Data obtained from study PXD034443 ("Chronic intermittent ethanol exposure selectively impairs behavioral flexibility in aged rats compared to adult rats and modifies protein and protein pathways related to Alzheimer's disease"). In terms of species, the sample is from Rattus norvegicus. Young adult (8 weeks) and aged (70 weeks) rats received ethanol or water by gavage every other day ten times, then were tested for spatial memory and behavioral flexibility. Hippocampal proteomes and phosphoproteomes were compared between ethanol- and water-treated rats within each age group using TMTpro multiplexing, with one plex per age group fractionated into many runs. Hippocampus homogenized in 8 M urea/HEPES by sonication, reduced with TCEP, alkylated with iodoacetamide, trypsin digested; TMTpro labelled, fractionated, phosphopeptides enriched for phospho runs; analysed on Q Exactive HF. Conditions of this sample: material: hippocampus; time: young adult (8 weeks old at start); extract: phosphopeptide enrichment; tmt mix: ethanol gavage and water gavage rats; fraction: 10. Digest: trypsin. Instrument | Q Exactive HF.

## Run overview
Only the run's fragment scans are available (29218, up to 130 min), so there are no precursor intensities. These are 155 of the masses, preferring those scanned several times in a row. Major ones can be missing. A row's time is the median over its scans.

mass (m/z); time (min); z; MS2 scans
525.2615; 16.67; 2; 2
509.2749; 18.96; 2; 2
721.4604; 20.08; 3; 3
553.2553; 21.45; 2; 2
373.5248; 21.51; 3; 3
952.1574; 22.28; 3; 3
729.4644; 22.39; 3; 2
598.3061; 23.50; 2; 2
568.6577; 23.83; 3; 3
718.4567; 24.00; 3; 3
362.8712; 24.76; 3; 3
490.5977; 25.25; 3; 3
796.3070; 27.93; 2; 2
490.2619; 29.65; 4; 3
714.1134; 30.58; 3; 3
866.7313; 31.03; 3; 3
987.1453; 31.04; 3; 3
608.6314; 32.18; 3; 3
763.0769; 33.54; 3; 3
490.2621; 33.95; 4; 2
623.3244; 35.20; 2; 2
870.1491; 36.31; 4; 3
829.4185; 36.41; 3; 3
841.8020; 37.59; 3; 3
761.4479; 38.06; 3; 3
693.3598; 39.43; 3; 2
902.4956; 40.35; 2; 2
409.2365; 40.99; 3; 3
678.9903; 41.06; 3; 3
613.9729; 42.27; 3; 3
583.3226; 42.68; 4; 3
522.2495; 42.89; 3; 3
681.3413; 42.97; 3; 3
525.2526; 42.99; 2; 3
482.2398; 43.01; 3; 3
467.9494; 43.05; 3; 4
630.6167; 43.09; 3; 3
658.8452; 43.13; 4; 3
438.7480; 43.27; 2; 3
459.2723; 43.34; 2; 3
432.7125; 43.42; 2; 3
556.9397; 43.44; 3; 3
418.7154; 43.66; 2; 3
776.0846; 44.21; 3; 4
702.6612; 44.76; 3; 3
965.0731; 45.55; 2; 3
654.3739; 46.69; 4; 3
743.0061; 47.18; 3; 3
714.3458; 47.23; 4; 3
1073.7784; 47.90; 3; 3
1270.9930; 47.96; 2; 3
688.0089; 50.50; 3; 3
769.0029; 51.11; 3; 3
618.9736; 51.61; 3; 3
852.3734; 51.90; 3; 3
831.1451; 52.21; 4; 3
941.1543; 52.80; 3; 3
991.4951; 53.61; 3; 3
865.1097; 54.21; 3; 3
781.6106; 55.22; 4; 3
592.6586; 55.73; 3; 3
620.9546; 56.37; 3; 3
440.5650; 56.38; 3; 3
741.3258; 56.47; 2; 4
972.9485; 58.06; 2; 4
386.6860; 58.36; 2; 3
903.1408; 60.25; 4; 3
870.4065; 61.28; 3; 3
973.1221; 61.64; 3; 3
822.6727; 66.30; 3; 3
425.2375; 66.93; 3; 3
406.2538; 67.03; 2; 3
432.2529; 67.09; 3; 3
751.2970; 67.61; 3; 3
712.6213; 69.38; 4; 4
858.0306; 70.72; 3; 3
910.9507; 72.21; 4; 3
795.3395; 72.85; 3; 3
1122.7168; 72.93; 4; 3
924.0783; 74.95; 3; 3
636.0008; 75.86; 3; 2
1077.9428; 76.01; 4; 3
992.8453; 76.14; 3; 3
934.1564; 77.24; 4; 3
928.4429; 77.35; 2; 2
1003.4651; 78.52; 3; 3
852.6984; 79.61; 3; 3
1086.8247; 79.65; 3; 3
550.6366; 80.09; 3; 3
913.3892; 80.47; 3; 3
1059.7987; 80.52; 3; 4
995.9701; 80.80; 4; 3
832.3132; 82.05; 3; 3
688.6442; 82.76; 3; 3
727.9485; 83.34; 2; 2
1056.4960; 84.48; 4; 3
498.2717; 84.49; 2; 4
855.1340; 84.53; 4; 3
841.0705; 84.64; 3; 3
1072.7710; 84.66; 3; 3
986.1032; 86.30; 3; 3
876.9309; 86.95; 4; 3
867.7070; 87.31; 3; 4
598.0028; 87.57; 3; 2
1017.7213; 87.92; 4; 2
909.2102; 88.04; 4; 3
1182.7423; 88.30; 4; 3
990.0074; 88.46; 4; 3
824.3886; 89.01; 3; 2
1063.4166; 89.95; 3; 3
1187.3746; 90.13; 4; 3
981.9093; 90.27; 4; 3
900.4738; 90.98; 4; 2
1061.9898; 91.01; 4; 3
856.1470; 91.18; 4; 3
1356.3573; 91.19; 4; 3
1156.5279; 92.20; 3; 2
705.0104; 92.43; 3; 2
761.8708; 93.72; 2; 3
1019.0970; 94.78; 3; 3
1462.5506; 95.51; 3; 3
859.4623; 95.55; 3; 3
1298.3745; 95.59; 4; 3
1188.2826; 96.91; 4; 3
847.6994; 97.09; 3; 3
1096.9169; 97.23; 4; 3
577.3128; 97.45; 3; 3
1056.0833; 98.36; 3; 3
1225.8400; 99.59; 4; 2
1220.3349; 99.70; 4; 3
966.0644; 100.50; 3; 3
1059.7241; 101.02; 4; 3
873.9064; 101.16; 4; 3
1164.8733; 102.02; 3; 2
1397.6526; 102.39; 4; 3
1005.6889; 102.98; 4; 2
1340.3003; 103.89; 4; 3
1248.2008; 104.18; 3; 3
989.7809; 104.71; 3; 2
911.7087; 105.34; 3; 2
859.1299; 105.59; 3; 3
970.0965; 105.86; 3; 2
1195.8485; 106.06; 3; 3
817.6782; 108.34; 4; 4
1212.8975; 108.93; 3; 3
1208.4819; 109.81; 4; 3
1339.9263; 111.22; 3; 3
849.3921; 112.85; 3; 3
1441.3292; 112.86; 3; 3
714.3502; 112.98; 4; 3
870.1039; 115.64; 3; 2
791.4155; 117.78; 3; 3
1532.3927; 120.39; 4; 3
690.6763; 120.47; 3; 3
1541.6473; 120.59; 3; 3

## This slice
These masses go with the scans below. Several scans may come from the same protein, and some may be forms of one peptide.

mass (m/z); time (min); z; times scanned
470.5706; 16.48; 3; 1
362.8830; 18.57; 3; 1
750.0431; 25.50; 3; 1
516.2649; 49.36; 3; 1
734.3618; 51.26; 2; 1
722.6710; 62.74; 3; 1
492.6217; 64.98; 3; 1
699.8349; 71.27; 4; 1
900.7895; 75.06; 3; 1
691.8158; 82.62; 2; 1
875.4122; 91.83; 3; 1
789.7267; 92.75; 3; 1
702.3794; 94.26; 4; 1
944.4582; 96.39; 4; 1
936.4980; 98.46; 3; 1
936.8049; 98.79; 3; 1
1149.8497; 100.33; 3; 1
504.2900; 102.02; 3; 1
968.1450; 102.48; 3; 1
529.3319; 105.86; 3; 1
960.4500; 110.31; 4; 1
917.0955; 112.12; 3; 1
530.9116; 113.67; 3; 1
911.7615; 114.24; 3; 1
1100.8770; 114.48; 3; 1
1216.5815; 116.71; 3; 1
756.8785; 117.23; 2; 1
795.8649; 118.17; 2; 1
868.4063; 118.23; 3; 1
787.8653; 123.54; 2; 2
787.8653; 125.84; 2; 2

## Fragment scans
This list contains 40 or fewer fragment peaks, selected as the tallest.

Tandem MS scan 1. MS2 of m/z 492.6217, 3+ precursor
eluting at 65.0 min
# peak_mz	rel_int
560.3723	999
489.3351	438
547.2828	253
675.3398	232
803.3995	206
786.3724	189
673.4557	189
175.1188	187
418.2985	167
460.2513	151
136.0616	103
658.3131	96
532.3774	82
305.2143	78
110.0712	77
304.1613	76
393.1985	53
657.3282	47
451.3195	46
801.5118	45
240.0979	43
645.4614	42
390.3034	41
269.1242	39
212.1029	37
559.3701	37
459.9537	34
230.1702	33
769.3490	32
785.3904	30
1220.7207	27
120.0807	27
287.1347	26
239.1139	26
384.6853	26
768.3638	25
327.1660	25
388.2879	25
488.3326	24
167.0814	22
Putative peptide: [TMTpro]-LAAIQQSGVER
Chance of being right: 0.99
From: Proteasome subunit beta type-6 (Psmb6, P28073)
Ion assignments: y1 175.1188; y2-NH3 287.1347; y2 304.1613; intact tag 305.2143; a1 390.3034; y7-H2O^2 393.1985; b1 418.2985; y4 460.2513; b2 489.3351; a3 532.3774; y5 547.2828; b3 560.3723; a4 645.4614; y6-H2O 657.3282; y6-NH3 658.3131; b4 673.4557; y6 675.3398; y7-H2O 785.3904; y7-NH3 786.3724; b5 801.5118; y7 803.3995

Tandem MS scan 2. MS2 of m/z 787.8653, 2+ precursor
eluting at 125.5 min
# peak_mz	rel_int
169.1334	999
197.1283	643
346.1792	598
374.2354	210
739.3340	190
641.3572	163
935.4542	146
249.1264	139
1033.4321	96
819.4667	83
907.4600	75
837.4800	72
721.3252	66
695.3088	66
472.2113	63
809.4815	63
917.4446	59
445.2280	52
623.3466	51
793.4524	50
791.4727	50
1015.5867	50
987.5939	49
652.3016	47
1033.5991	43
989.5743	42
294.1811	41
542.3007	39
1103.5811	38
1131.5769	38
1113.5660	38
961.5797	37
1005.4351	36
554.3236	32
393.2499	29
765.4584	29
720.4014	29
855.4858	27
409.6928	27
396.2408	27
Putative peptide: [TMTpro]-S[Phospho]PTS[Phospho]PVPVPVM
Chance of being right: 0.65
Other candidates: [TMTpro]-S[Phospho]PT[Phospho]SPVPVPVM - 0.35
The fragments leave the site open.
From: Protein kinase C gamma type (Prkcg, P63319)
Ion assignments, taking the likeliest candidate: y2 249.1264; internal-PVP 294.1811; y3 346.1792; internal-PVPV 393.2499; b1 472.2113; y5 542.3007; b3-H2O 652.3016; b4-H3PO4 739.3340; b6-H3PO4 935.4542; a6 1005.4351; b6 1033.4321; b8-H3PO4 1131.5769

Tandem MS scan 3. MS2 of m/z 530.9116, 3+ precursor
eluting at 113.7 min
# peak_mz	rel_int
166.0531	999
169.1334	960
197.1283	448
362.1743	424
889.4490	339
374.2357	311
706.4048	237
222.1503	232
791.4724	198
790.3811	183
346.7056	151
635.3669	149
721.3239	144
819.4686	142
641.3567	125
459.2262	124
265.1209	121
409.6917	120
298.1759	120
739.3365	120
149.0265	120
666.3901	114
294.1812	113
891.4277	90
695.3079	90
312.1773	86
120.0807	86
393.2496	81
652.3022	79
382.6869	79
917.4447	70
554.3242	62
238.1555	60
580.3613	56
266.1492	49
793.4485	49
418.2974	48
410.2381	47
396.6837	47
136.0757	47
Putative peptide: [TMTpro]-S[Phospho]PTS[Phospho]PVPVPVM[Oxidation]
Chance of being right: 0.60
Other candidates: [TMTpro]-S[Phospho]PT[Phospho]SPVPVPVM[Oxidation] - 0.30
The fragments leave the site open.
From: Protein kinase C gamma type (Prkcg, P63319)
Ion assignments, taking the likeliest candidate: y1 166.0531; y2 265.1209; internal-PVP 294.1812; y3-CH4SO 298.1759; y3 362.1743; internal-PVPV 393.2496; b3-H2O 652.3022; b4-H3PO4 739.3365

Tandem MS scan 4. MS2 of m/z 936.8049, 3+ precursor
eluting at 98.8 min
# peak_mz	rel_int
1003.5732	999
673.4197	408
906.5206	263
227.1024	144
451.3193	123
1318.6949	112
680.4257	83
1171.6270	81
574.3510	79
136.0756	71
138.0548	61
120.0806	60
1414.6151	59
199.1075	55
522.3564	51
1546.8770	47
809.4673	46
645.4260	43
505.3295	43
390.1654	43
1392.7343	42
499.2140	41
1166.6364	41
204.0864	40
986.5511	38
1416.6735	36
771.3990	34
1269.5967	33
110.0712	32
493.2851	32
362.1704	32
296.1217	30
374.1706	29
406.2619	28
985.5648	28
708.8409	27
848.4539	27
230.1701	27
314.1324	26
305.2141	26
Putative peptide: [TMTpro]-TVS[Phospho]VPSEGQFPEYPPEGTAK[TMTpro]
Chance of being right: 0.99
From: RAS protein activator like 2 (Rasal2, A0A8I6ABU3)
Ion assignments: immonium F 120.0806; immonium Y 136.0756; internal-PE-CO 199.1075; internal-PE 227.1024; internal-PSE-H2O 296.1217; intact tag 305.2141; internal-PSE 314.1324; internal-FPE 374.1706; internal-PEY 390.1654; b1 406.2619; y1 451.3193; y7-H2O^2 493.2851; internal-PSEGQ 499.2140; b2 505.3295; y2 522.3564; b3-H3PO4 574.3510; b4-H3PO4 673.4197; y4 680.4257; b4 771.3990; y5 809.4673; y6 906.5206; y7-H2O 985.5648; b7-H3PO4 986.5511; y7 1003.5732; y8 1166.6364; b9-H3PO4 1171.6270; b9 1269.5967; b10-H3PO4 1318.6949; y10 1392.7343; b10 1416.6735

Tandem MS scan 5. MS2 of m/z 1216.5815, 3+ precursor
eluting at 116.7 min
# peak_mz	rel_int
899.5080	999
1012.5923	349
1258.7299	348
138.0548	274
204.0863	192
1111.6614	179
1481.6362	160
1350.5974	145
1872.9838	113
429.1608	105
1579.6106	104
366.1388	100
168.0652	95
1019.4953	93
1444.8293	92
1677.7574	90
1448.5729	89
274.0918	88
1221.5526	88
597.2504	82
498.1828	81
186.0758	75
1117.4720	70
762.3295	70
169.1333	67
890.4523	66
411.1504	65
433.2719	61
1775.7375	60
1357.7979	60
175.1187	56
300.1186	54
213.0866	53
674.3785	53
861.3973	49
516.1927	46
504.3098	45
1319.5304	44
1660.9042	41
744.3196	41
Putative peptide: [TMTpro]-QAS[Phospho]TSEESDEMPVPDSESVFVIPGSALLWR
Chance of being right: 0.45
Other candidates: [TMTpro]-QAST[Phospho]SEESDEMPVPDSESVFVIPGSALLWR - 0.30; [TMTpro]-QASTS[Phospho]EESDEMPVPDSESVFVIPGSALLWR - 0.25
The fragments leave the site open.
From: Oxysterol-binding protein-related protein 1 (Osbpl1a, Q8K4M9)
Ion assignments, taking the likeliest candidate: y1 175.1187; internal-PD 213.0866; internal-PDS 300.1186; internal-PDSE 429.1608; b1 433.2719; b2 504.3098; internal-PDSES 516.1927; b4-H3PO4 674.3785; b6-H3PO4 890.4523; y8 899.5080; y9 1012.5923; b7-H3PO4 1019.4953; y10 1111.6614; b7 1117.4720; b9-H3PO4 1221.5526; y11 1258.7299; b9 1319.5304; b10-H3PO4 1350.5974; y12 1357.7979; y13 1444.8293; b10 1448.5729; b11-H3PO4 1481.6362; b11 1579.6106; y15 1660.9042; b13-H3PO4 1677.7574; b13 1775.7375; y17 1872.9838

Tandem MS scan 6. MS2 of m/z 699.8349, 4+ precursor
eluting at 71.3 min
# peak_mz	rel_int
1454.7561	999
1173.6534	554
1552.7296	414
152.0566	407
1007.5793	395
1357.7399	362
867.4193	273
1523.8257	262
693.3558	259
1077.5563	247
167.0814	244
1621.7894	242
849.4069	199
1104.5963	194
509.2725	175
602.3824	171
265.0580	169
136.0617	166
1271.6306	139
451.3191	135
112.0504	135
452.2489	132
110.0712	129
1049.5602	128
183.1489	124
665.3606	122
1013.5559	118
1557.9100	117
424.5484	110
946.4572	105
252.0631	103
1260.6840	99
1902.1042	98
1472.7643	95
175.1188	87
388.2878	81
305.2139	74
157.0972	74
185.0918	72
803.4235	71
Putative peptide: [TMTpro]-M[Oxidation]GPSSSPIPS[Phospho]PSPS[Phospho]PTDSK[TMTpro]R
Chance of being right: 0.98
From: Protein kinase C gamma type (Prkcg, P63319)
Ion assignments: internal-PS-CO 157.0972; internal-PS-H2O 167.0814; y1 175.1188; internal-PS 185.0918; internal-PS[Phospho] 265.0580; intact tag 305.2139; y8^3 424.5484; b1 452.2489; b2 509.2725; a4 665.3606; b4 693.3558; b6-CH4SO 803.4235; b6-H2O 849.4069; b6 867.4193; b7-H2O 946.4572; y6 1007.5793; b8-CH4SO 1013.5559; a8 1049.5602; b8 1077.5563; y8-H3PO4 1173.6534; y9-H3PO4 1260.6840; y8 1271.6306; y10-H3PO4 1357.7399; y12-H3PO4 1621.7894

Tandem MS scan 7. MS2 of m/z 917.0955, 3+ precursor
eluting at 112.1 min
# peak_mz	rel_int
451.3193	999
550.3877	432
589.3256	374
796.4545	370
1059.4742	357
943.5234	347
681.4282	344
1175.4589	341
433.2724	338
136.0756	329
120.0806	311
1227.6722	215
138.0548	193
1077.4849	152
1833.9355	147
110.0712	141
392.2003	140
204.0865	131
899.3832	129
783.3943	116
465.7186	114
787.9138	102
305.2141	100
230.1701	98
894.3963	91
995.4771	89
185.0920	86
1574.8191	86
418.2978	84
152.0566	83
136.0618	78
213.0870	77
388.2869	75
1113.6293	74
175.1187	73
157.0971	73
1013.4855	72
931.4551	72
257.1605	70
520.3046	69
Putative peptide: [TMTpro]-GASS[Phospho]PDM[Oxidation]EPSYGGGLFDMVK[TMTpro]
Chance of being right: 0.98
From: Auxilin (Dnajc6, A0A8I6AMT9)
Ion assignments: immonium F 120.0806; immonium Y 136.0756; internal-PS-CO 157.0971; internal-PS 185.0920; internal-PD 213.0870; intact tag 305.2141; b2 433.2724; y1 451.3193; b3 520.3046; y2 550.3877; b4-H3PO4 589.3256; y3 681.4282; y12^2 787.9138; y4 796.4545; b6 899.3832; y5 943.5234; b8-H3PO4 1077.4849; y7 1113.6293; b8 1175.4589; y9 1227.6722; y12 1574.8191

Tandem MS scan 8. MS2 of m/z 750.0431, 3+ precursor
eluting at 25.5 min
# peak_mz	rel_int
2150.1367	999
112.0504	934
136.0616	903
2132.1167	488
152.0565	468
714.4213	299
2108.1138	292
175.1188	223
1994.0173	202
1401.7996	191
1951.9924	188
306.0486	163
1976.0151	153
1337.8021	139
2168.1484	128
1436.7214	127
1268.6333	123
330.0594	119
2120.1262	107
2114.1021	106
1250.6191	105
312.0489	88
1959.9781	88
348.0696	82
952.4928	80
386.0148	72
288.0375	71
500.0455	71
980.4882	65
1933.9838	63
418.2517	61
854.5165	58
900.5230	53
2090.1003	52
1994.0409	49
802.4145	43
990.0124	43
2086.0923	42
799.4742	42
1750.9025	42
Putative peptide: [TMTpro]-RPSS[Phospho]PAPGPSQPATDSRR
Chance of being right: 0.80
Other candidates: [TMTpro]-RPS[Phospho]SPAPGPSQPATDSRR - 0.05; another sequence or form - 0.15
The fragments leave the site open.
From: Histone H3-like centromeric protein A (Cenpa, A6HAC7)
Ion assignments, taking the likeliest candidate: y1 175.1188; y3 418.2517; b4-H3PO4 714.4213; y7 802.4145; a6 952.4928; b6 980.4882; y12-H2O 1250.6191; y12 1268.6333; y14 1436.7214; b17-H3PO4 1976.0151

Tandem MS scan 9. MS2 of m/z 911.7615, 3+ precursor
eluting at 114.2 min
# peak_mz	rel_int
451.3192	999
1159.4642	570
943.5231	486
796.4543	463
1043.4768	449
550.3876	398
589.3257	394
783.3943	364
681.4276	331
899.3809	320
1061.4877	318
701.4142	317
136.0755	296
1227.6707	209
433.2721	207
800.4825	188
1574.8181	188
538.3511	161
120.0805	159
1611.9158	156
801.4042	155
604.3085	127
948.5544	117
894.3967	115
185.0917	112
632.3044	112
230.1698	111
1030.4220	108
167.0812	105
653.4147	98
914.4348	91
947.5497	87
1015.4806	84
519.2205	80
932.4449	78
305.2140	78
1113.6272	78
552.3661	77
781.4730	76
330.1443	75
Against scan 7, this peptide measures about 16.00 Da lighter. The peaks in common include scan 7's y1, y2, y3, y4, y5, y7, y9 and y12. Moved by the same mass: that scan's b8 to 1159.4642.
Putative peptide: [TMTpro]-GASS[Phospho]PDMEPSYGGGLFDMVK[TMTpro]
Chance of being right: 0.85
Other candidates: [TMTpro]-GAS[Phospho]SPDMEPSYGGGLFDMVK[TMTpro] - 0.15
The fragments leave the site open.
From: Auxilin (Dnajc6, A0A8I6AMT9)
Ion assignments, taking the likeliest candidate: immonium F 120.0805; immonium Y 136.0755; internal-PS-H2O 167.0812; internal-PS 185.0917; intact tag 305.2140; b2 433.2721; y1 451.3192; internal-PSYGGG 519.2205; y2 550.3876; b4-H3PO4 589.3257; y3 681.4276; y4 796.4543; b6-H3PO4 801.4042; b6 899.3809; b7-H3PO4 932.4449; y5 943.5231; y16-NH3^2 1015.4806; b7 1030.4220; b8-H3PO4 1061.4877; y7 1113.6272; b8 1159.4642; y9 1227.6707; y12 1574.8181

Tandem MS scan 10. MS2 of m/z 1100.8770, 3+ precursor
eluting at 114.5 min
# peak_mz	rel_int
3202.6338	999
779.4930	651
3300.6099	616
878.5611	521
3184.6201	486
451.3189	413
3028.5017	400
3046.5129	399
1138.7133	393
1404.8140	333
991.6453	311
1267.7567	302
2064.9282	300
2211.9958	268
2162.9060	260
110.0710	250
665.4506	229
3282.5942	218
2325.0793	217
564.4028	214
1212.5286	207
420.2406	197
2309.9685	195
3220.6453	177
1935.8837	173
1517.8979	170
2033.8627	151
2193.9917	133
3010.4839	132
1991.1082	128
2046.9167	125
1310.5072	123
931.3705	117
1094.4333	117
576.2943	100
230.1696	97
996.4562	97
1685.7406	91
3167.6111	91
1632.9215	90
Putative peptide: [TMTpro]-DSS[Phospho]QEYTDSTGIDLHEFLVNTLK[TMTpro]
Chance of being right: 0.60
Other candidates: [TMTpro]-DS[Phospho]SQEYTDSTGIDLHEFLVNTLK[TMTpro] - 0.35
The fragments leave the site open.
From: R3H domain containing 1 (R3hdm1, F1LNT3)
Ion assignments, taking the likeliest candidate: immonium H 110.0710; b1 420.2406; y1 451.3189; y2 564.4028; b3-H3PO4 576.2943; y3 665.4506; y4 779.4930; y5 878.5611; b5 931.3705; y6 991.6453; b6-H3PO4 996.4562; b6 1094.4333; y7 1138.7133; b8-H3PO4 1212.5286; y8 1267.7567; b8 1310.5072; y9 1404.8140; y10 1517.8979; y11 1632.9215; b13-H3PO4 1685.7406; b15-H3PO4 1935.8837; y15 1991.1082; b15 2033.8627; b16-H3PO4 2064.9282; b16 2162.9060; b17-H3PO4 2211.9958; b17 2309.9685; b18-H3PO4 2325.0793; prec 3300.6099

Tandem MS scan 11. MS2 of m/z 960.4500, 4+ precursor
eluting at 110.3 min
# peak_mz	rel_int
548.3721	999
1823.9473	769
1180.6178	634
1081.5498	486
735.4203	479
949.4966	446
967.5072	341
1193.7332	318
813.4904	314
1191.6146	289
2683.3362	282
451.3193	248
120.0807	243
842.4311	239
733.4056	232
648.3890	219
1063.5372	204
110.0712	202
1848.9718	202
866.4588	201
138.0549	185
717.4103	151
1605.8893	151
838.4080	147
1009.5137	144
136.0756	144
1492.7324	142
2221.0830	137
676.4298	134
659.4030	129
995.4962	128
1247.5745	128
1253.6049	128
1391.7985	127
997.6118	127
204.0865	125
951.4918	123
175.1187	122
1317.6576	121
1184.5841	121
Putative peptide: [TMTpro]-LTESMTNVLEGDS[Phospho]MDQDVES[Phospho]PVAIHQPK[TMTpro]
Chance of being right: 0.99
From: G protein-activated inward rectifier potassium channel 2 (Kcnj6, P48550)
Ion assignments: immonium H 110.0712; y1 451.3193; y2 548.3721; b3 648.3890; y3-NH3 659.4030; y3 676.4298; b4-H2O 717.4103; b4 735.4203; y4 813.4904; b5 866.4588; b6-H2O 949.4966; b6 967.5072; y6 997.6118; b7-H2O 1063.5372; b7 1081.5498; b8 1180.6178; y8 1193.7332; y10-H3PO4 1391.7985; y12-H3PO4 1605.8893; y14-H3PO4 1848.9718

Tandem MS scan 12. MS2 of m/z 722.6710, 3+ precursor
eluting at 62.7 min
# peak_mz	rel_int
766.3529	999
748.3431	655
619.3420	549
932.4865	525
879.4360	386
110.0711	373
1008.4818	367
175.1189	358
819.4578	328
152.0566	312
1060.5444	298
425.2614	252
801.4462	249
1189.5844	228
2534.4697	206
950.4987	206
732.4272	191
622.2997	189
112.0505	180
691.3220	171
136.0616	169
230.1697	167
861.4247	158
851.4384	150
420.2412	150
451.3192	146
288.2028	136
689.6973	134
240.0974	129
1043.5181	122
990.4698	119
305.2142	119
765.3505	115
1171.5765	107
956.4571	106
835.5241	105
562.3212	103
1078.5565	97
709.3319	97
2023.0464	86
Putative peptide: [TMTpro]-DSDSGLEQMS[Phospho]IGHHIR
Chance of being right: 0.99
From: Myeloid leukemia factor 2 (Mlf2, A0ABK0LWT5)
Ion assignments: immonium H 110.0711; y1 175.1189; y2 288.2028; intact tag 305.2142; b1 420.2412; y3 425.2614; y4 562.3212; y5 619.3420; b3 622.2997; b4-H2O 691.3220; b4 709.3319; y6 732.4272; b5-H2O 748.3431; b5 766.3529; y7-H3PO4 801.4462; a6 851.4384; b6-H2O 861.4247; b6 879.4360; y8-H3PO4 932.4865; b7-H2O 990.4698; b7 1008.4818; y9-H3PO4 1060.5444; y10-H3PO4 1189.5844

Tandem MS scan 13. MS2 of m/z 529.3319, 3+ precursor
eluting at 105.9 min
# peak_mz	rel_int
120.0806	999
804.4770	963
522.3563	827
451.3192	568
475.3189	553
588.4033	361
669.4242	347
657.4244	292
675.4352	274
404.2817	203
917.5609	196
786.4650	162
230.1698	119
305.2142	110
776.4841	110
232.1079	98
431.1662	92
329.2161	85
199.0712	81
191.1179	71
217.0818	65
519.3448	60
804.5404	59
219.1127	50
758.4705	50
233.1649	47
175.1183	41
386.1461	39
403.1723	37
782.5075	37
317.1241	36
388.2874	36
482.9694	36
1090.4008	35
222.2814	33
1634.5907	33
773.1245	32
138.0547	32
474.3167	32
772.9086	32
Putative peptide: [TMTpro]-VAISELFAK[TMTpro]
Chance of being right: 0.99
From: Nucleolin (Ncl, P13383)
Ion assignments: immonium F 120.0806; internal-FA-CO 191.1179; internal-SE-H2O 199.0712; internal-SE 217.0818; internal-FA 219.1127; intact tag 305.2142; b1 404.2817; y1 451.3192; b2 475.3189; y2 522.3563; b3 588.4033; b4-H2O 657.4244; y3 669.4242; b4 675.4352; a5 776.4841; y4 782.5075; b5-H2O 786.4650; b5 804.4770; b6 917.5609

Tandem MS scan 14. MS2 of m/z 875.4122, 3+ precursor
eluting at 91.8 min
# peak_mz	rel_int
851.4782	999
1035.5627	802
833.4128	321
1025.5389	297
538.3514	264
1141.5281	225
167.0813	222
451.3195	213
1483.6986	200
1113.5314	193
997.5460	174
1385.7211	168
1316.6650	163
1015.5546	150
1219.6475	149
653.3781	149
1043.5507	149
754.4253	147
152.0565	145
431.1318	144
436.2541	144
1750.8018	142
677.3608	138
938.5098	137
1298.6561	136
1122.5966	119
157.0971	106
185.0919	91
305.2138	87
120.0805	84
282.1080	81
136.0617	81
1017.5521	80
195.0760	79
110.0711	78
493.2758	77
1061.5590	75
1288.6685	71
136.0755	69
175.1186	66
Putative peptide: [TMTpro]-MGPSSS[Phospho]PIPS[Phospho]PSPSPTDSK[TMTpro]
Chance of being right: 0.75
Other candidates: [TMTpro]-MGPSS[Phospho]SPIPS[Phospho]PSPSPTDSK[TMTpro] - 0.20
The fragments leave the site open.
From: Protein kinase C gamma type (Prkcg, P63319)
Ion assignments, taking the likeliest candidate: internal-PS-CO 157.0971; internal-PS-H2O 167.0813; internal-PS 185.0919; intact tag 305.2138; b1 436.2541; y1 451.3195; b2 493.2758; y2 538.3514; y3 653.3781; b4 677.3608; y4 754.4253; b6-H3PO4 833.4128; y5 851.4782; y6 938.5098; y7-H2O 1017.5521; y7 1035.5627; b8-H3PO4 1043.5507; a8 1113.5314; y8 1122.5966; b8 1141.5281; y9 1219.6475; y10-H3PO4 1288.6685; y11-H3PO4 1385.7211; y11 1483.6986

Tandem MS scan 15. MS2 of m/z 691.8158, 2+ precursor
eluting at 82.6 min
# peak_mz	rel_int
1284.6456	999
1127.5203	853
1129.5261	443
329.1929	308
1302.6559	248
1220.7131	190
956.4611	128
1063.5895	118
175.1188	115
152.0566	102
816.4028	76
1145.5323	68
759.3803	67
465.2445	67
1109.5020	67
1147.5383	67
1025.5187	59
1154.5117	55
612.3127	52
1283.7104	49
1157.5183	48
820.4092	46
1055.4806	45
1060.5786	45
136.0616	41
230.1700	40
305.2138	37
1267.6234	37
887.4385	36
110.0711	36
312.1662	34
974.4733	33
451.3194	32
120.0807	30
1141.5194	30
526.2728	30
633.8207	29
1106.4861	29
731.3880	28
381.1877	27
Putative peptide: [TMTpro]-C[Carbamidomethyl]FFGAS[Phospho]PGR
Chance of being right: 0.99
From: Protein kinase C gamma type (Prkcg, P63319)
Ion assignments: immonium F 120.0807; y1 175.1188; intact tag 305.2138; y3-NH3 312.1662; y3 329.1929; b1 465.2445; y6-H3PO4 526.2728; b2 612.3127; a3 731.3880; b3 759.3803; b4 816.4028; y8-H3PO4 820.4092; b5 887.4385; b6-H3PO4 956.4611

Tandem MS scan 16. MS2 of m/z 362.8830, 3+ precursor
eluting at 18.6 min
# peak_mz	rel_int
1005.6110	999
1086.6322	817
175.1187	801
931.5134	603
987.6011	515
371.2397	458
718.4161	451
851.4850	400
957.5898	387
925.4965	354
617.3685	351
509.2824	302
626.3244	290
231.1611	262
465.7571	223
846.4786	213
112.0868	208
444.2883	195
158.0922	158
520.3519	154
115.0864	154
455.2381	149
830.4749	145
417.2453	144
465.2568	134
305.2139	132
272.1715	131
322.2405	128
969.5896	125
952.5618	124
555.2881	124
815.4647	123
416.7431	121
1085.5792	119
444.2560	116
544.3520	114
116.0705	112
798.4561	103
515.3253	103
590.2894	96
Putative peptide: [TMTpro]-RAEGPPR
Chance of being right: 0.99
From: Myeloid leukemia factor 2 (Mlf2, A0ABK0LWT5)
Ion assignments: immonium R-NH3 112.0868; y1-NH3 158.0922; y1 175.1187; b1^2 231.1611; y2 272.1715; intact tag 305.2139; b2-NH3 515.3253; y5 555.2881; y6 626.3244; b4 718.4161; b5 815.4647; prec 1086.6322

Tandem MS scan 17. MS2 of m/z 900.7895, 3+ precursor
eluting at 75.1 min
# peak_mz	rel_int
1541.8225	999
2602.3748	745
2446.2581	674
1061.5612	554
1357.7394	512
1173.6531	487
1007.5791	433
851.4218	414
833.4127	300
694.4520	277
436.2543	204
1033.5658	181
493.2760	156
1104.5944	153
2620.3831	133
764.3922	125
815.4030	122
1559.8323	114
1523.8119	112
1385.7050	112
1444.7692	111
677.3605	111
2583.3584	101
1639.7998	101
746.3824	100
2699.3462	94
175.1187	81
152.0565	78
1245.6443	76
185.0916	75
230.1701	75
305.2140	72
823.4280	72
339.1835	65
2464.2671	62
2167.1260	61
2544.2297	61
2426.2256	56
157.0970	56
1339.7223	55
Putative peptide: [TMTpro]-MGPSSSPIPSPSPS[Phospho]PTDSK[TMTpro]R
Chance of being right: 0.95
From: Protein kinase C gamma type (Prkcg, P63319)
Ion assignments: internal-PS-CO 157.0970; y1 175.1187; internal-PS 185.0916; intact tag 305.2140; b1 436.2543; b2 493.2760; b4 677.3605; y3 694.4520; b5-H2O 746.3824; b5 764.3922; a6 823.4280; b6-H2O 833.4127; b6 851.4218; y6 1007.5791; a8 1033.5658; b8 1061.5612; y8-H3PO4 1173.6531; b10 1245.6443; y10-H3PO4 1357.7394; y11-H3PO4 1444.7692; y12-H3PO4 1541.8225; y12 1639.7998; y19-H3PO4 2167.1260

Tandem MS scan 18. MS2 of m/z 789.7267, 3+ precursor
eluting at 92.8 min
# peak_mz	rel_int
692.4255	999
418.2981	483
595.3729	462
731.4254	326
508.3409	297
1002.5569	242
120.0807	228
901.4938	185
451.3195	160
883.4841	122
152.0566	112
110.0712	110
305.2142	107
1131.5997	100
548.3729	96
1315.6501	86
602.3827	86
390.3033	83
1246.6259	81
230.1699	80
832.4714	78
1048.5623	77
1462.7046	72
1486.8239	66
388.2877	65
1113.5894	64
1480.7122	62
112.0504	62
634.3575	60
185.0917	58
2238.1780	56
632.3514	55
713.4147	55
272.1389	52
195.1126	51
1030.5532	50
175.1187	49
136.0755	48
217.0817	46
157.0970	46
Putative peptide: [TMTpro]-LPSETS[Phospho]FTDSEPPSGK[TMTpro]
Chance of being right: 0.75
Other candidates: [TMTpro]-LPSETSFTDS[Phospho]EPPSGK[TMTpro] - 0.15; [TMTpro]-LPSETSFT[Phospho]DSEPPSGK[TMTpro] - 0.05
The fragments leave the site open.
From: Rap guanine nucleotide exchange factor 1 (Rapgef1, A0A8I6A6H6)
Ion assignments, taking the likeliest candidate: immonium F 120.0807; internal-PS-CO 157.0970; internal-PS 185.0917; internal-PP 195.1126; internal-SE 217.0817; intact tag 305.2142; a1 390.3033; b1 418.2981; y1 451.3195; y2 508.3409; y3 595.3729; b3 602.3827; y4 692.4255; b4-H2O 713.4147; b4 731.4254; b5 832.4714; b6-H3PO4 901.4938; b7-H3PO4 1048.5623; b11-H3PO4 1480.7122

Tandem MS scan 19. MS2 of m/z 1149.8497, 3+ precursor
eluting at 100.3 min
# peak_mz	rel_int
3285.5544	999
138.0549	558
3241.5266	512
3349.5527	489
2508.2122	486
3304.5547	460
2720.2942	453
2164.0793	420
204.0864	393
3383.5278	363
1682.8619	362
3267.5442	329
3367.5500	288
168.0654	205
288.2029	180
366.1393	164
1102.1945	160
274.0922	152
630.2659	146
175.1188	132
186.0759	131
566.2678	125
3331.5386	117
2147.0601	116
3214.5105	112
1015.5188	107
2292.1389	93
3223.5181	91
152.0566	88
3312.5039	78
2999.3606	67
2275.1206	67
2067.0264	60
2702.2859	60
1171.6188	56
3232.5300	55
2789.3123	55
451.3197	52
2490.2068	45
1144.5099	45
Putative peptide: [Acetyl]-M[Oxidation]NRTS[Phospho]PDSEQPPASEPVWERPWSVEEIR
Chance of being right: 0.85
Other candidates: another sequence or form - 0.15
From: WASH complex subunit 2 (Washc2, Q80X08)
Ion assignments: y1 175.1188; y2 288.2029; b5-H3PO4 630.2659; y8 1015.5188; y9 1171.6188; y13 1682.8619; y17 2067.0264; y18-NH3 2147.0601; y18 2164.0793; y19-NH3 2275.1206; y19 2292.1389; y21-H2O 2490.2068; y21 2508.2122; y23-H2O 2702.2859; y23 2720.2942; y24-H3PO4 2789.3123

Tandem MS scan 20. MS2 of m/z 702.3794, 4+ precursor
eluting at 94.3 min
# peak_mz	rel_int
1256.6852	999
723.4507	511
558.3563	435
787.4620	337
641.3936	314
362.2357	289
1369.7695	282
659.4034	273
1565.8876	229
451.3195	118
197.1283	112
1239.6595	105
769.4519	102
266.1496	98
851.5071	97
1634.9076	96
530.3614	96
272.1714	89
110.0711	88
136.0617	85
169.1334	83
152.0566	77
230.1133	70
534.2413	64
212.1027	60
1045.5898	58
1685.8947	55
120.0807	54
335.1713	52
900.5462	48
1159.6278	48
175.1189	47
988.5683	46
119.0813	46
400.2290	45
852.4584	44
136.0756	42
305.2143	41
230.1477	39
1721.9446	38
Putative peptide: [TMTpro]-GPVTQLSSS[Phospho]PVLPNGHQPLLQPR
Chance of being right: 0.85
Other candidates: [TMTpro]-GPVTQLSS[Phospho]SPVLPNGHQPLLQPR - 0.05; [TMTpro]-GPVTQLS[Phospho]SSPVLPNGHQPLLQPR - 0.05
The fragments leave the site open.
From: WASH complex subunit 2 (Washc2, Q80X08)
Ion assignments, taking the likeliest candidate: immonium H 110.0711; internal-PV-CO 169.1334; y1 175.1189; internal-PV 197.1283; internal-PN 212.1027; internal-TQ 230.1133; y2 272.1714; intact tag 305.2143; b1 362.2357; y3 400.2290; a3 530.3614; internal-PNGHQ 534.2413; b3 558.3563; b4-H2O 641.3936; b4 659.4034; y6 723.4507; b5-H2O 769.4519; b5 787.4620; y7 851.5071; b6 900.5462; y8 988.5683; y9 1045.5898; y10 1159.6278; y11-NH3 1239.6595; y11 1256.6852; y12 1369.7695; y14 1565.8876; y15-H3PO4 1634.9076; y16-H3PO4 1721.9446

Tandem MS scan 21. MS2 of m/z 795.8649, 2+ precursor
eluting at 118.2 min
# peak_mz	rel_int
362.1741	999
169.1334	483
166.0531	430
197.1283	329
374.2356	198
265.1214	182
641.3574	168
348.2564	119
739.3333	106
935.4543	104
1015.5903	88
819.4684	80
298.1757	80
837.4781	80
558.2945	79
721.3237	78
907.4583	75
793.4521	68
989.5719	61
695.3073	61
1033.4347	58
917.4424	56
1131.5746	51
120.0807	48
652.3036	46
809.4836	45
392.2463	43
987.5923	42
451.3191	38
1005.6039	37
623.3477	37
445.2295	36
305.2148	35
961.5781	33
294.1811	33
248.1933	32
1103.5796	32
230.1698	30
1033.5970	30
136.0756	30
Putative peptide: [TMTpro]-S[Phospho]PTS[Phospho]PVPVPVM[Oxidation]
Chance of being right: 0.50
Other candidates: [TMTpro]-SPT[Phospho]S[Phospho]PVPVPVM[Oxidation] - 0.30; [TMTpro]-S[Phospho]PT[Phospho]SPVPVPVM[Oxidation] - 0.15
The fragments leave the site open.
From: Protein kinase C gamma type (Prkcg, P63319)
Ion assignments, taking the likeliest candidate: y1 166.0531; internal-PV-CO 169.1334; internal-PV 197.1283; y2 265.1214; internal-PVP 294.1811; y3-CH4SO 298.1757; intact tag 305.2148; y3 362.1741; y5 558.2945; b3-H2O 652.3036; b4-H3PO4 739.3333; b6-H3PO4 935.4543; b6 1033.4347; b8-H3PO4 1131.5746

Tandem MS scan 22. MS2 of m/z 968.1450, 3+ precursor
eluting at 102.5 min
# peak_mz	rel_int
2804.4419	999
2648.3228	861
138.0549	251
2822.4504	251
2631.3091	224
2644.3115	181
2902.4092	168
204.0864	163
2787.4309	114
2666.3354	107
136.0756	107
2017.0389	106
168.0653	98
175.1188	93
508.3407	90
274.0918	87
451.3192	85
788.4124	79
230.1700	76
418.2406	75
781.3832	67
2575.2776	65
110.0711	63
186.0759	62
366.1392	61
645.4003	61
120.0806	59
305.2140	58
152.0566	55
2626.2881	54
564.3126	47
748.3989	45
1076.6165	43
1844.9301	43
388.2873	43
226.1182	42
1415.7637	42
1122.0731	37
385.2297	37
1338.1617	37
Putative peptide: [TMTpro]-GLS[Phospho]EDTTEETLK[TMTpro]ESFEGSVR
Chance of being right: 0.55
Other candidates: another sequence or form - 0.45
From: Nucleolin (Ncl, P13383), if the peptide is right
Ion assignments: immonium F 120.0806; y1 175.1188; intact tag 305.2140; y4 418.2406; y7 781.3832; b5-H3PO4 788.4124; y17-H2O^2 1122.0731; y15 2017.0389; prec 2902.4092

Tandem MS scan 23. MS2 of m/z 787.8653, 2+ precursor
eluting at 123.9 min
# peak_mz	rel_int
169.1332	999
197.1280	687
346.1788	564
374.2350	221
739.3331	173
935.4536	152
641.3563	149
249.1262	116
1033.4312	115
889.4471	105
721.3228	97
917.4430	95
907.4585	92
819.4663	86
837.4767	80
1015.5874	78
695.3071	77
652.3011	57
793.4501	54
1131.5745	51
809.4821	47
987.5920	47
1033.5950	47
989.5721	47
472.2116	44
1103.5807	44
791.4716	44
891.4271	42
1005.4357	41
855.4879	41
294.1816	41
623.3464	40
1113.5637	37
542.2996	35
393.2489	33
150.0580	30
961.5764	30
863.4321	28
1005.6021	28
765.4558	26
Putative peptide: [TMTpro]-S[Phospho]PTS[Phospho]PVPVPVM
Chance of being right: 0.65
Other candidates: [TMTpro]-S[Phospho]PT[Phospho]SPVPVPVM - 0.35
The fragments leave the site open.
From: Protein kinase C gamma type (Prkcg, P63319)
Ion assignments, taking the likeliest candidate: y1 150.0580; y2 249.1262; internal-PVP 294.1816; y3 346.1788; internal-PVPV 393.2489; b1 472.2116; y5 542.2996; b3-H2O 652.3011; b4-H3PO4 739.3331; b6-H3PO4 935.4536; a6 1005.4357; b6 1033.4312; b8-H3PO4 1131.5745

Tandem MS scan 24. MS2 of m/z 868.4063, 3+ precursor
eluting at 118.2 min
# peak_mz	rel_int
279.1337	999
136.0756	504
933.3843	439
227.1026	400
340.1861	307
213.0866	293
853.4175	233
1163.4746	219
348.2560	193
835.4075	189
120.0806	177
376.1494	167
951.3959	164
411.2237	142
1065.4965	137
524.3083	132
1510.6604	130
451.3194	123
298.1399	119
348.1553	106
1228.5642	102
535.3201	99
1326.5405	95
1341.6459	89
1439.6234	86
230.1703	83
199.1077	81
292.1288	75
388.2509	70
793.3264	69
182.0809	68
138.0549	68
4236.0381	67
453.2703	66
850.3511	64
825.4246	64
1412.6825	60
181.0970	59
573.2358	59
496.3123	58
Putative peptide: [TMTpro]-T[Phospho]FC[Carbamidomethyl]GTPDYIAPEIIAYQPY
Chance of being right: 0.99
From: Protein kinase C gamma type (Prkcg, P63319) (or a close relative)
Ion assignments: immonium F 120.0806; immonium Y 136.0756; internal-TP-H2O 181.0970; y1 182.0809; internal-TP 199.1077; internal-PD 213.0866; internal-PE 227.1026; y2 279.1337; internal-YQ 292.1288; internal-APE 298.1399; internal-PEI 340.1861; internal-PDY 376.1494; internal-IAPE 411.2237; internal-PEII 453.2703; internal-PEIIA 524.3083; b2-H3PO4 535.3201; b3 793.3264; b4 850.3511; b5-H3PO4 853.4175; b5-H2O 933.3843; b5 951.3959; b7-H3PO4 1065.4965; b7 1163.4746; b8-H3PO4 1228.5642; b8 1326.5405; b9-H3PO4 1341.6459; b10-H3PO4 1412.6825; b9 1439.6234; b10 1510.6604

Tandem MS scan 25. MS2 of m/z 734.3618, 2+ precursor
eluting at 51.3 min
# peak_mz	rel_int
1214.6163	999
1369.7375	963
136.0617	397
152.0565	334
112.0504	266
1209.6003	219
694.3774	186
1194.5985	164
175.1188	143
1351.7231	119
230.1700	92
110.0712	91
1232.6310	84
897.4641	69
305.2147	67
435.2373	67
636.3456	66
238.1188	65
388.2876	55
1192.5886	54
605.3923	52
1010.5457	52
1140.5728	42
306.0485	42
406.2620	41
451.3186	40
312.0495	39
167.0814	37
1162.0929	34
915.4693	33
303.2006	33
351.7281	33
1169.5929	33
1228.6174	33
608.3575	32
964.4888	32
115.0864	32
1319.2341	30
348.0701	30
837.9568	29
Putative peptide: [TMTpro]-TTTGS[Phospho]YIANR
Chance of being right: 0.85
Other candidates: another sequence or form - 0.15
From: Proteasome subunit beta type-6 (Psmb6, P28073)
Ion assignments: y1 175.1188; intact tag 305.2147; b1 406.2620; b3 608.3575; y5 636.3456; b6-H3PO4 897.4641; y9-H3PO4 964.4888; b7-H3PO4 1010.5457

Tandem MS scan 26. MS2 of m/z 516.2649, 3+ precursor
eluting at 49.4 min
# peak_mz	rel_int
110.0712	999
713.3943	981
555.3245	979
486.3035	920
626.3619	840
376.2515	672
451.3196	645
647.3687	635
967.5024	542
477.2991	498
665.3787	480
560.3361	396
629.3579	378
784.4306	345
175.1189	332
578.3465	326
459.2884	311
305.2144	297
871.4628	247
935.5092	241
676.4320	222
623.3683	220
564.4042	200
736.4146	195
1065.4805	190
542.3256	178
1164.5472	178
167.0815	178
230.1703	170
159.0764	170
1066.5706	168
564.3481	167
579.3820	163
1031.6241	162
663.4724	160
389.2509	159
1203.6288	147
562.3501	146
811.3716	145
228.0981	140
Putative peptide: [TMTpro]-ATTSASAS[Phospho]PTLR
Chance of being right: 0.99
From: Auxilin (Dnajc6, A0A8I6AMT9)
Ion assignments: internal-SA 159.0764; y1 175.1189; intact tag 305.2144; b1 376.2515; y3 389.2509; b2-H2O 459.2884; b2 477.2991; y4 486.3035; y5-H3PO4 555.3245; b3-H2O 560.3361; b3 578.3465; y6-H3PO4 626.3619; b4-H2O 647.3687; b4 665.3787; y7-H3PO4 713.3943; b5 736.4146; y8-H3PO4 784.4306; y7 811.3716; y9-H3PO4 871.4628

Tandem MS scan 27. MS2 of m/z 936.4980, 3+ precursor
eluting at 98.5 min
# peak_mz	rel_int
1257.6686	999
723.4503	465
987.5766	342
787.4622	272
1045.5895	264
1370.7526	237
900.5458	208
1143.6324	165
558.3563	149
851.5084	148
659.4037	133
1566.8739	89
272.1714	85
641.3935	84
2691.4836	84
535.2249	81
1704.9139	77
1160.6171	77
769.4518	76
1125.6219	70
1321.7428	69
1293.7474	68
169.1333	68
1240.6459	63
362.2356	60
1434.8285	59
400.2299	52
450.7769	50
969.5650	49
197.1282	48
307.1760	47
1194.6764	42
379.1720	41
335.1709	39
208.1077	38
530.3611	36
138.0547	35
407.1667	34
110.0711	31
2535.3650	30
Against scan 20, this peptide measures about 0.98 Da heavier. Shared peaks include scan 20's b4, b5, b6, y2, y3, y6, y7 and y9. Shifted by that mass: scan 20's y10 to 1160.6171, y11 to 1257.6686, y12 to 1370.7526, y14 to 1566.8739.
Putative peptide: [TMTpro]-GPVTQLSSS[Phospho]PVLPN[Deamidated]GHQPLLQPR
Chance of being right: 0.90
From: WASH complex subunit 2 (Washc2, Q80X08)
Ion assignments: immonium H 110.0711; internal-PV-CO 169.1333; internal-PV 197.1282; y2 272.1714; b1 362.2356; y3 400.2299; internal-PN[Deamidated]GH 407.1667; a3 530.3611; internal-PN[Deamidated]GHQ 535.2249; b3 558.3563; b4-H2O 641.3935; b4 659.4037; y6 723.4503; b5-H2O 769.4518; b5 787.4622; y7 851.5084; b6 900.5458; b7-H2O 969.5650; b7 987.5766; y9 1045.5895; b9-H3PO4 1143.6324; y10 1160.6171; y11-NH3 1240.6459; y11 1257.6686; y12 1370.7526; y14 1566.8739; b22-H3PO4 2535.3650

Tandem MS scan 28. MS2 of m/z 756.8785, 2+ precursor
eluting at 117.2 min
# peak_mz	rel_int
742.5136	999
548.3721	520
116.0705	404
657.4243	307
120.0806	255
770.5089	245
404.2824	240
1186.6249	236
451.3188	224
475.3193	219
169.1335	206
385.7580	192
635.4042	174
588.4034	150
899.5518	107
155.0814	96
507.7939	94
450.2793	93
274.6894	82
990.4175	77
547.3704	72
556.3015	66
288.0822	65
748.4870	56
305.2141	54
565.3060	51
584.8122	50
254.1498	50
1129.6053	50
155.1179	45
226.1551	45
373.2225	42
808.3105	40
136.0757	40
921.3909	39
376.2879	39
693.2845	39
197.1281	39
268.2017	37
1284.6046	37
Putative peptide: [TMTpro]-VALS[Phospho]LEDDGLP
Chance of being right: 0.99
From: LDL receptor related protein 8 (Lrp8, A0A8I6GFL9)
Ion assignments: y1 116.0705; internal-DDG 288.0822; intact tag 305.2141; a1 376.2879; b1 404.2824; b2 475.3193; b3 588.4034; b4-H3PO4 657.4243; b5-H3PO4 770.5089; b6-H3PO4 899.5518; b8-H3PO4 1129.6053; b9-H3PO4 1186.6249; b9 1284.6046

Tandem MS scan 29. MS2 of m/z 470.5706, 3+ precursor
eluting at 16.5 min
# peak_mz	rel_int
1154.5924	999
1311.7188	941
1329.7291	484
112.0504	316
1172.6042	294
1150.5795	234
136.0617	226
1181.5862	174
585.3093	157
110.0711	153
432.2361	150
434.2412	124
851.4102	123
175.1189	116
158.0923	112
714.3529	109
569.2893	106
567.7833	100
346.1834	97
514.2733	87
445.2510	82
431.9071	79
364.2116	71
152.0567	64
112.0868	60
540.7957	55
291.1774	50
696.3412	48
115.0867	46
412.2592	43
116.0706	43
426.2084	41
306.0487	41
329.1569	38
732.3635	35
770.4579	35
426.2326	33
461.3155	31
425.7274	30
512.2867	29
Putative peptide: [TMTpro]-RHEAS[Phospho]VGGGR
Chance of being right: 0.99
From: Myeloid leukemia factor 2 (Mlf2, A0ABK0LWT5)
Ion assignments: immonium H 110.0711; immonium R-NH3 112.0868; y1-NH3 158.0923; y1 175.1189; b2-NH3^2 291.1774; y4-NH3 329.1569; y4 346.1834; b3^2 364.2116; y9-H3PO4^2 426.2084; b5-H3PO4^2 434.2412; y5 445.2510; b1 461.3155; b7-H3PO4^2 512.2867; y6-H3PO4 514.2733; b8-H3PO4^2 540.7957; y7-H3PO4 585.3093; y8-H3PO4 714.3529; y9-H3PO4 851.4102

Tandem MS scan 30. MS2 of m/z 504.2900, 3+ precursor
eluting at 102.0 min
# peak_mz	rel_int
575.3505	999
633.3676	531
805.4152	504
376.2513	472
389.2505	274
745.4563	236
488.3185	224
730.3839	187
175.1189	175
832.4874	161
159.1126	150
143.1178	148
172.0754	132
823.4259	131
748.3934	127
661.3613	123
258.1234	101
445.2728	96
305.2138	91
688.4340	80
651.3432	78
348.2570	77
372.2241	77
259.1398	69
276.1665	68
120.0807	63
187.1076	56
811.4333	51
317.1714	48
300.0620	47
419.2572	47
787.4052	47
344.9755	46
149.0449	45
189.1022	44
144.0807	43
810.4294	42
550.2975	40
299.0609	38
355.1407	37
Putative peptide: [TMTpro]-AS[Dehydrated]SFSGISVLTR
Chance of being right: 0.65
Other candidates: [TMTpro]-ASS[Dehydrated]FSGISVLTR - 0.25
The fragments leave the site open.
From: R3H domain containing 1 (R3hdm1, F1LNT3)
Ion assignments, taking the likeliest candidate: immonium F 120.0807; internal-SV-CO 159.1126; y1 175.1189; internal-SV 187.1076; y2-NH3 259.1398; y2 276.1665; intact tag 305.2138; a1 348.2570; y3-NH3 372.2241; b1 376.2513; y3 389.2505; b2 445.2728; y4 488.3185; y5 575.3505; b4-H2O 661.3613; y6 688.4340; y7 745.4563; b5-H2O 748.3934; b6-H2O 805.4152; b6 823.4259; y8 832.4874

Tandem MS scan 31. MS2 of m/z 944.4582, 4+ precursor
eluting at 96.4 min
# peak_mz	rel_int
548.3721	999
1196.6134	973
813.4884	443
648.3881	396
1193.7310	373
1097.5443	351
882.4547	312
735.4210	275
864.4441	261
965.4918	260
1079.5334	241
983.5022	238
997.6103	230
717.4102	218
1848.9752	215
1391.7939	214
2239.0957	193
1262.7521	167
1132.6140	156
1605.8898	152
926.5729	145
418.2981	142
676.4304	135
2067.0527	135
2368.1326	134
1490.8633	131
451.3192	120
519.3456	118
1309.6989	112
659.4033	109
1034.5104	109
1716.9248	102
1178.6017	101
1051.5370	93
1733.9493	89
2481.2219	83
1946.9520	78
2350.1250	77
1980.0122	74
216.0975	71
Against scan 11, this peptide measures about 63.97 Da lighter. Recurring here: that scan's b3, b4, y1, y2, y3, y4, y6 and y8.
Putative peptide: [TMTpro]-LTESM[Oxidation]TNVLEGDSMDQDVES[Phospho]PVAIHQPK[TMTpro]
Chance of being right: 0.99
From: G protein-activated inward rectifier potassium channel 2 (Kcnj6, P48550)
Ion assignments: internal-TN 216.0975; b1 418.2981; y1 451.3192; b2 519.3456; y2 548.3721; b3 648.3881; y3-NH3 659.4033; y3 676.4304; b4-H2O 717.4102; b4 735.4210; y4 813.4884; b5-H2O 864.4441; b5 882.4547; y5 926.5729; b6-H2O 965.4918; b6 983.5022; y6 997.6103; b7-H2O 1079.5334; b7 1097.5443; b8-CH4SO 1132.6140; b8-H2O 1178.6017; y8 1193.7310; b8 1196.6134; y9-H3PO4 1262.7521; b9 1309.6989; y10-H3PO4 1391.7939; y11-H3PO4 1490.8633; y12-H3PO4 1605.8898; y13-H3PO4 1733.9493; y14-H3PO4 1848.9752; y14 1946.9520; y15-H3PO4 1980.0122; y16-H3PO4 2067.0527; y18-H3PO4 2239.0957; y19-H3PO4 2368.1326; y20-H3PO4 2481.2219

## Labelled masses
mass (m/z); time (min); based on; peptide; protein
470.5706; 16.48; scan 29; [TMTpro]-RHEAS[Phospho]VGGGR; Mlf2
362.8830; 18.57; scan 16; [TMTpro]-RAEGPPR; Mlf2
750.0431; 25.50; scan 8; [TMTpro]-RPSS[Phospho]PAPGPSQPATDSRR (site uncertain); Cenpa
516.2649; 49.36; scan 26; [TMTpro]-ATTSASAS[Phospho]PTLR; Dnajc6
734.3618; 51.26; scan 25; [TMTpro]-TTTGS[Phospho]YIANR; Psmb6
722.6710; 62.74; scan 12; [TMTpro]-DSDSGLEQMS[Phospho]IGHHIR; Mlf2
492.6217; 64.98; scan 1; [TMTpro]-LAAIQQSGVER; Psmb6
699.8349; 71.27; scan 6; [TMTpro]-M[Oxidation]GPSSSPIPS[Phospho]PSPS[Phospho]PTDSK[TMTpro]R; Prkcg
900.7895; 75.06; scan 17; [TMTpro]-MGPSSSPIPSPSPS[Phospho]PTDSK[TMTpro]R; Prkcg
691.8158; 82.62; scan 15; [TMTpro]-C[Carbamidomethyl]FFGAS[Phospho]PGR; Prkcg
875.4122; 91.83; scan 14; [TMTpro]-MGPSSS[Phospho]PIPS[Phospho]PSPSPTDSK[TMTpro] (site uncertain); Prkcg
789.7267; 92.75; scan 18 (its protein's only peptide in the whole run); [TMTpro]-LPSETS[Phospho]FTDSEPPSGK[TMTpro] (site uncertain); Rapgef1 (rests on one peptide)
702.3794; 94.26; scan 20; [TMTpro]-GPVTQLSSS[Phospho]PVLPNGHQPLLQPR (site uncertain); Washc2
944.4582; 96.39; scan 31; [TMTpro]-LTESM[Oxidation]TNVLEGDSMDQDVES[Phospho]PVAIHQPK[TMTpro]; Kcnj6
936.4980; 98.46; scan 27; [TMTpro]-GPVTQLSSS[Phospho]PVLPN[Deamidated]GHQPLLQPR; Washc2
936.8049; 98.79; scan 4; [TMTpro]-TVS[Phospho]VPSEGQFPEYPPEGTAK[TMTpro]; Rasal2
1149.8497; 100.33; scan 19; [Acetyl]-M[Oxidation]NRTS[Phospho]PDSEQPPASEPVWERPWSVEEIR; Washc2
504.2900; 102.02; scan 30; [TMTpro]-AS[Dehydrated]SFSGISVLTR (site uncertain); R3hdm1
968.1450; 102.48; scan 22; [TMTpro]-GLS[Phospho]EDTTEETLK[TMTpro]ESFEGSVR (uncertain); Ncl, if the peptide is right
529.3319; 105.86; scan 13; [TMTpro]-VAISELFAK[TMTpro]; Ncl
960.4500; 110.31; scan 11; [TMTpro]-LTESMTNVLEGDS[Phospho]MDQDVES[Phospho]PVAIHQPK[TMTpro]; Kcnj6
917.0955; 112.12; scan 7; [TMTpro]-GASS[Phospho]PDM[Oxidation]EPSYGGGLFDMVK[TMTpro]; Dnajc6
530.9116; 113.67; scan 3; [TMTpro]-S[Phospho]PTS[Phospho]PVPVPVM[Oxidation] (site uncertain); Prkcg
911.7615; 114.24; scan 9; [TMTpro]-GASS[Phospho]PDMEPSYGGGLFDMVK[TMTpro] (site uncertain); Dnajc6
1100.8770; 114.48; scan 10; [TMTpro]-DSS[Phospho]QEYTDSTGIDLHEFLVNTLK[TMTpro] (site uncertain); R3hdm1
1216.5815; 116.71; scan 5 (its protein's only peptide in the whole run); [TMTpro]-QAS[Phospho]TSEESDEMPVPDSESVFVIPGSALLWR (site uncertain); Osbpl1a (rests on one peptide)
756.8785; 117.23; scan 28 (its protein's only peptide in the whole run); [TMTpro]-VALS[Phospho]LEDDGLP; Lrp8 (rests on one peptide)
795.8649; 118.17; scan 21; [TMTpro]-S[Phospho]PTS[Phospho]PVPVPVM[Oxidation] (site uncertain); Prkcg
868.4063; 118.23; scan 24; [TMTpro]-T[Phospho]FC[Carbamidomethyl]GTPDYIAPEIIAYQPY; Prkcg (or a close relative)
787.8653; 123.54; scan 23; [TMTpro]-S[Phospho]PTS[Phospho]PVPVPVM (site uncertain); Prkcg
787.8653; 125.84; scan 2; [TMTpro]-S[Phospho]PTS[Phospho]PVPVPVM (site uncertain); Prkcg

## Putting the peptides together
- Scans 1 and 25: 2 peptides of Proteasome subunit beta type-6 (Psmb6, P28073). These scans cover residues 53-62 and 209-219 of its 238 residues.
- Scans 2, 3, 6, 14, 15, 17, 21, 23 and 24: 5 peptides of Protein kinase C gamma type (Prkcg, P63319). These scans cover residues 317-345, 514-532 and 687-697 of its 697 residues. 1 of the peptides could also come from a close relative.
- Scans 7, 9 and 26: 2 peptides of Auxilin (Dnajc6, A0A8I6AMT9). These scans cover residues 63-82 and 618-629 of its 968 residues.
- Scans 10 and 30: 2 peptides of R3H domain containing 1 (R3hdm1, F1LNT3). These scans cover residues 140-162 and 379-390 of its 1133 residues.
- Scans 12, 16 and 29: 3 peptides of Myeloid leukemia factor 2 (Mlf2, A0ABK0LWT5). These scans cover residues 207-222 and 277-293 of its 312 residues.
- Scans 19, 20 and 27: 2 peptides of WASH complex subunit 2 (Washc2, Q80X08). These scans cover residues 1-28 and 1052-1074 of its 1328 residues.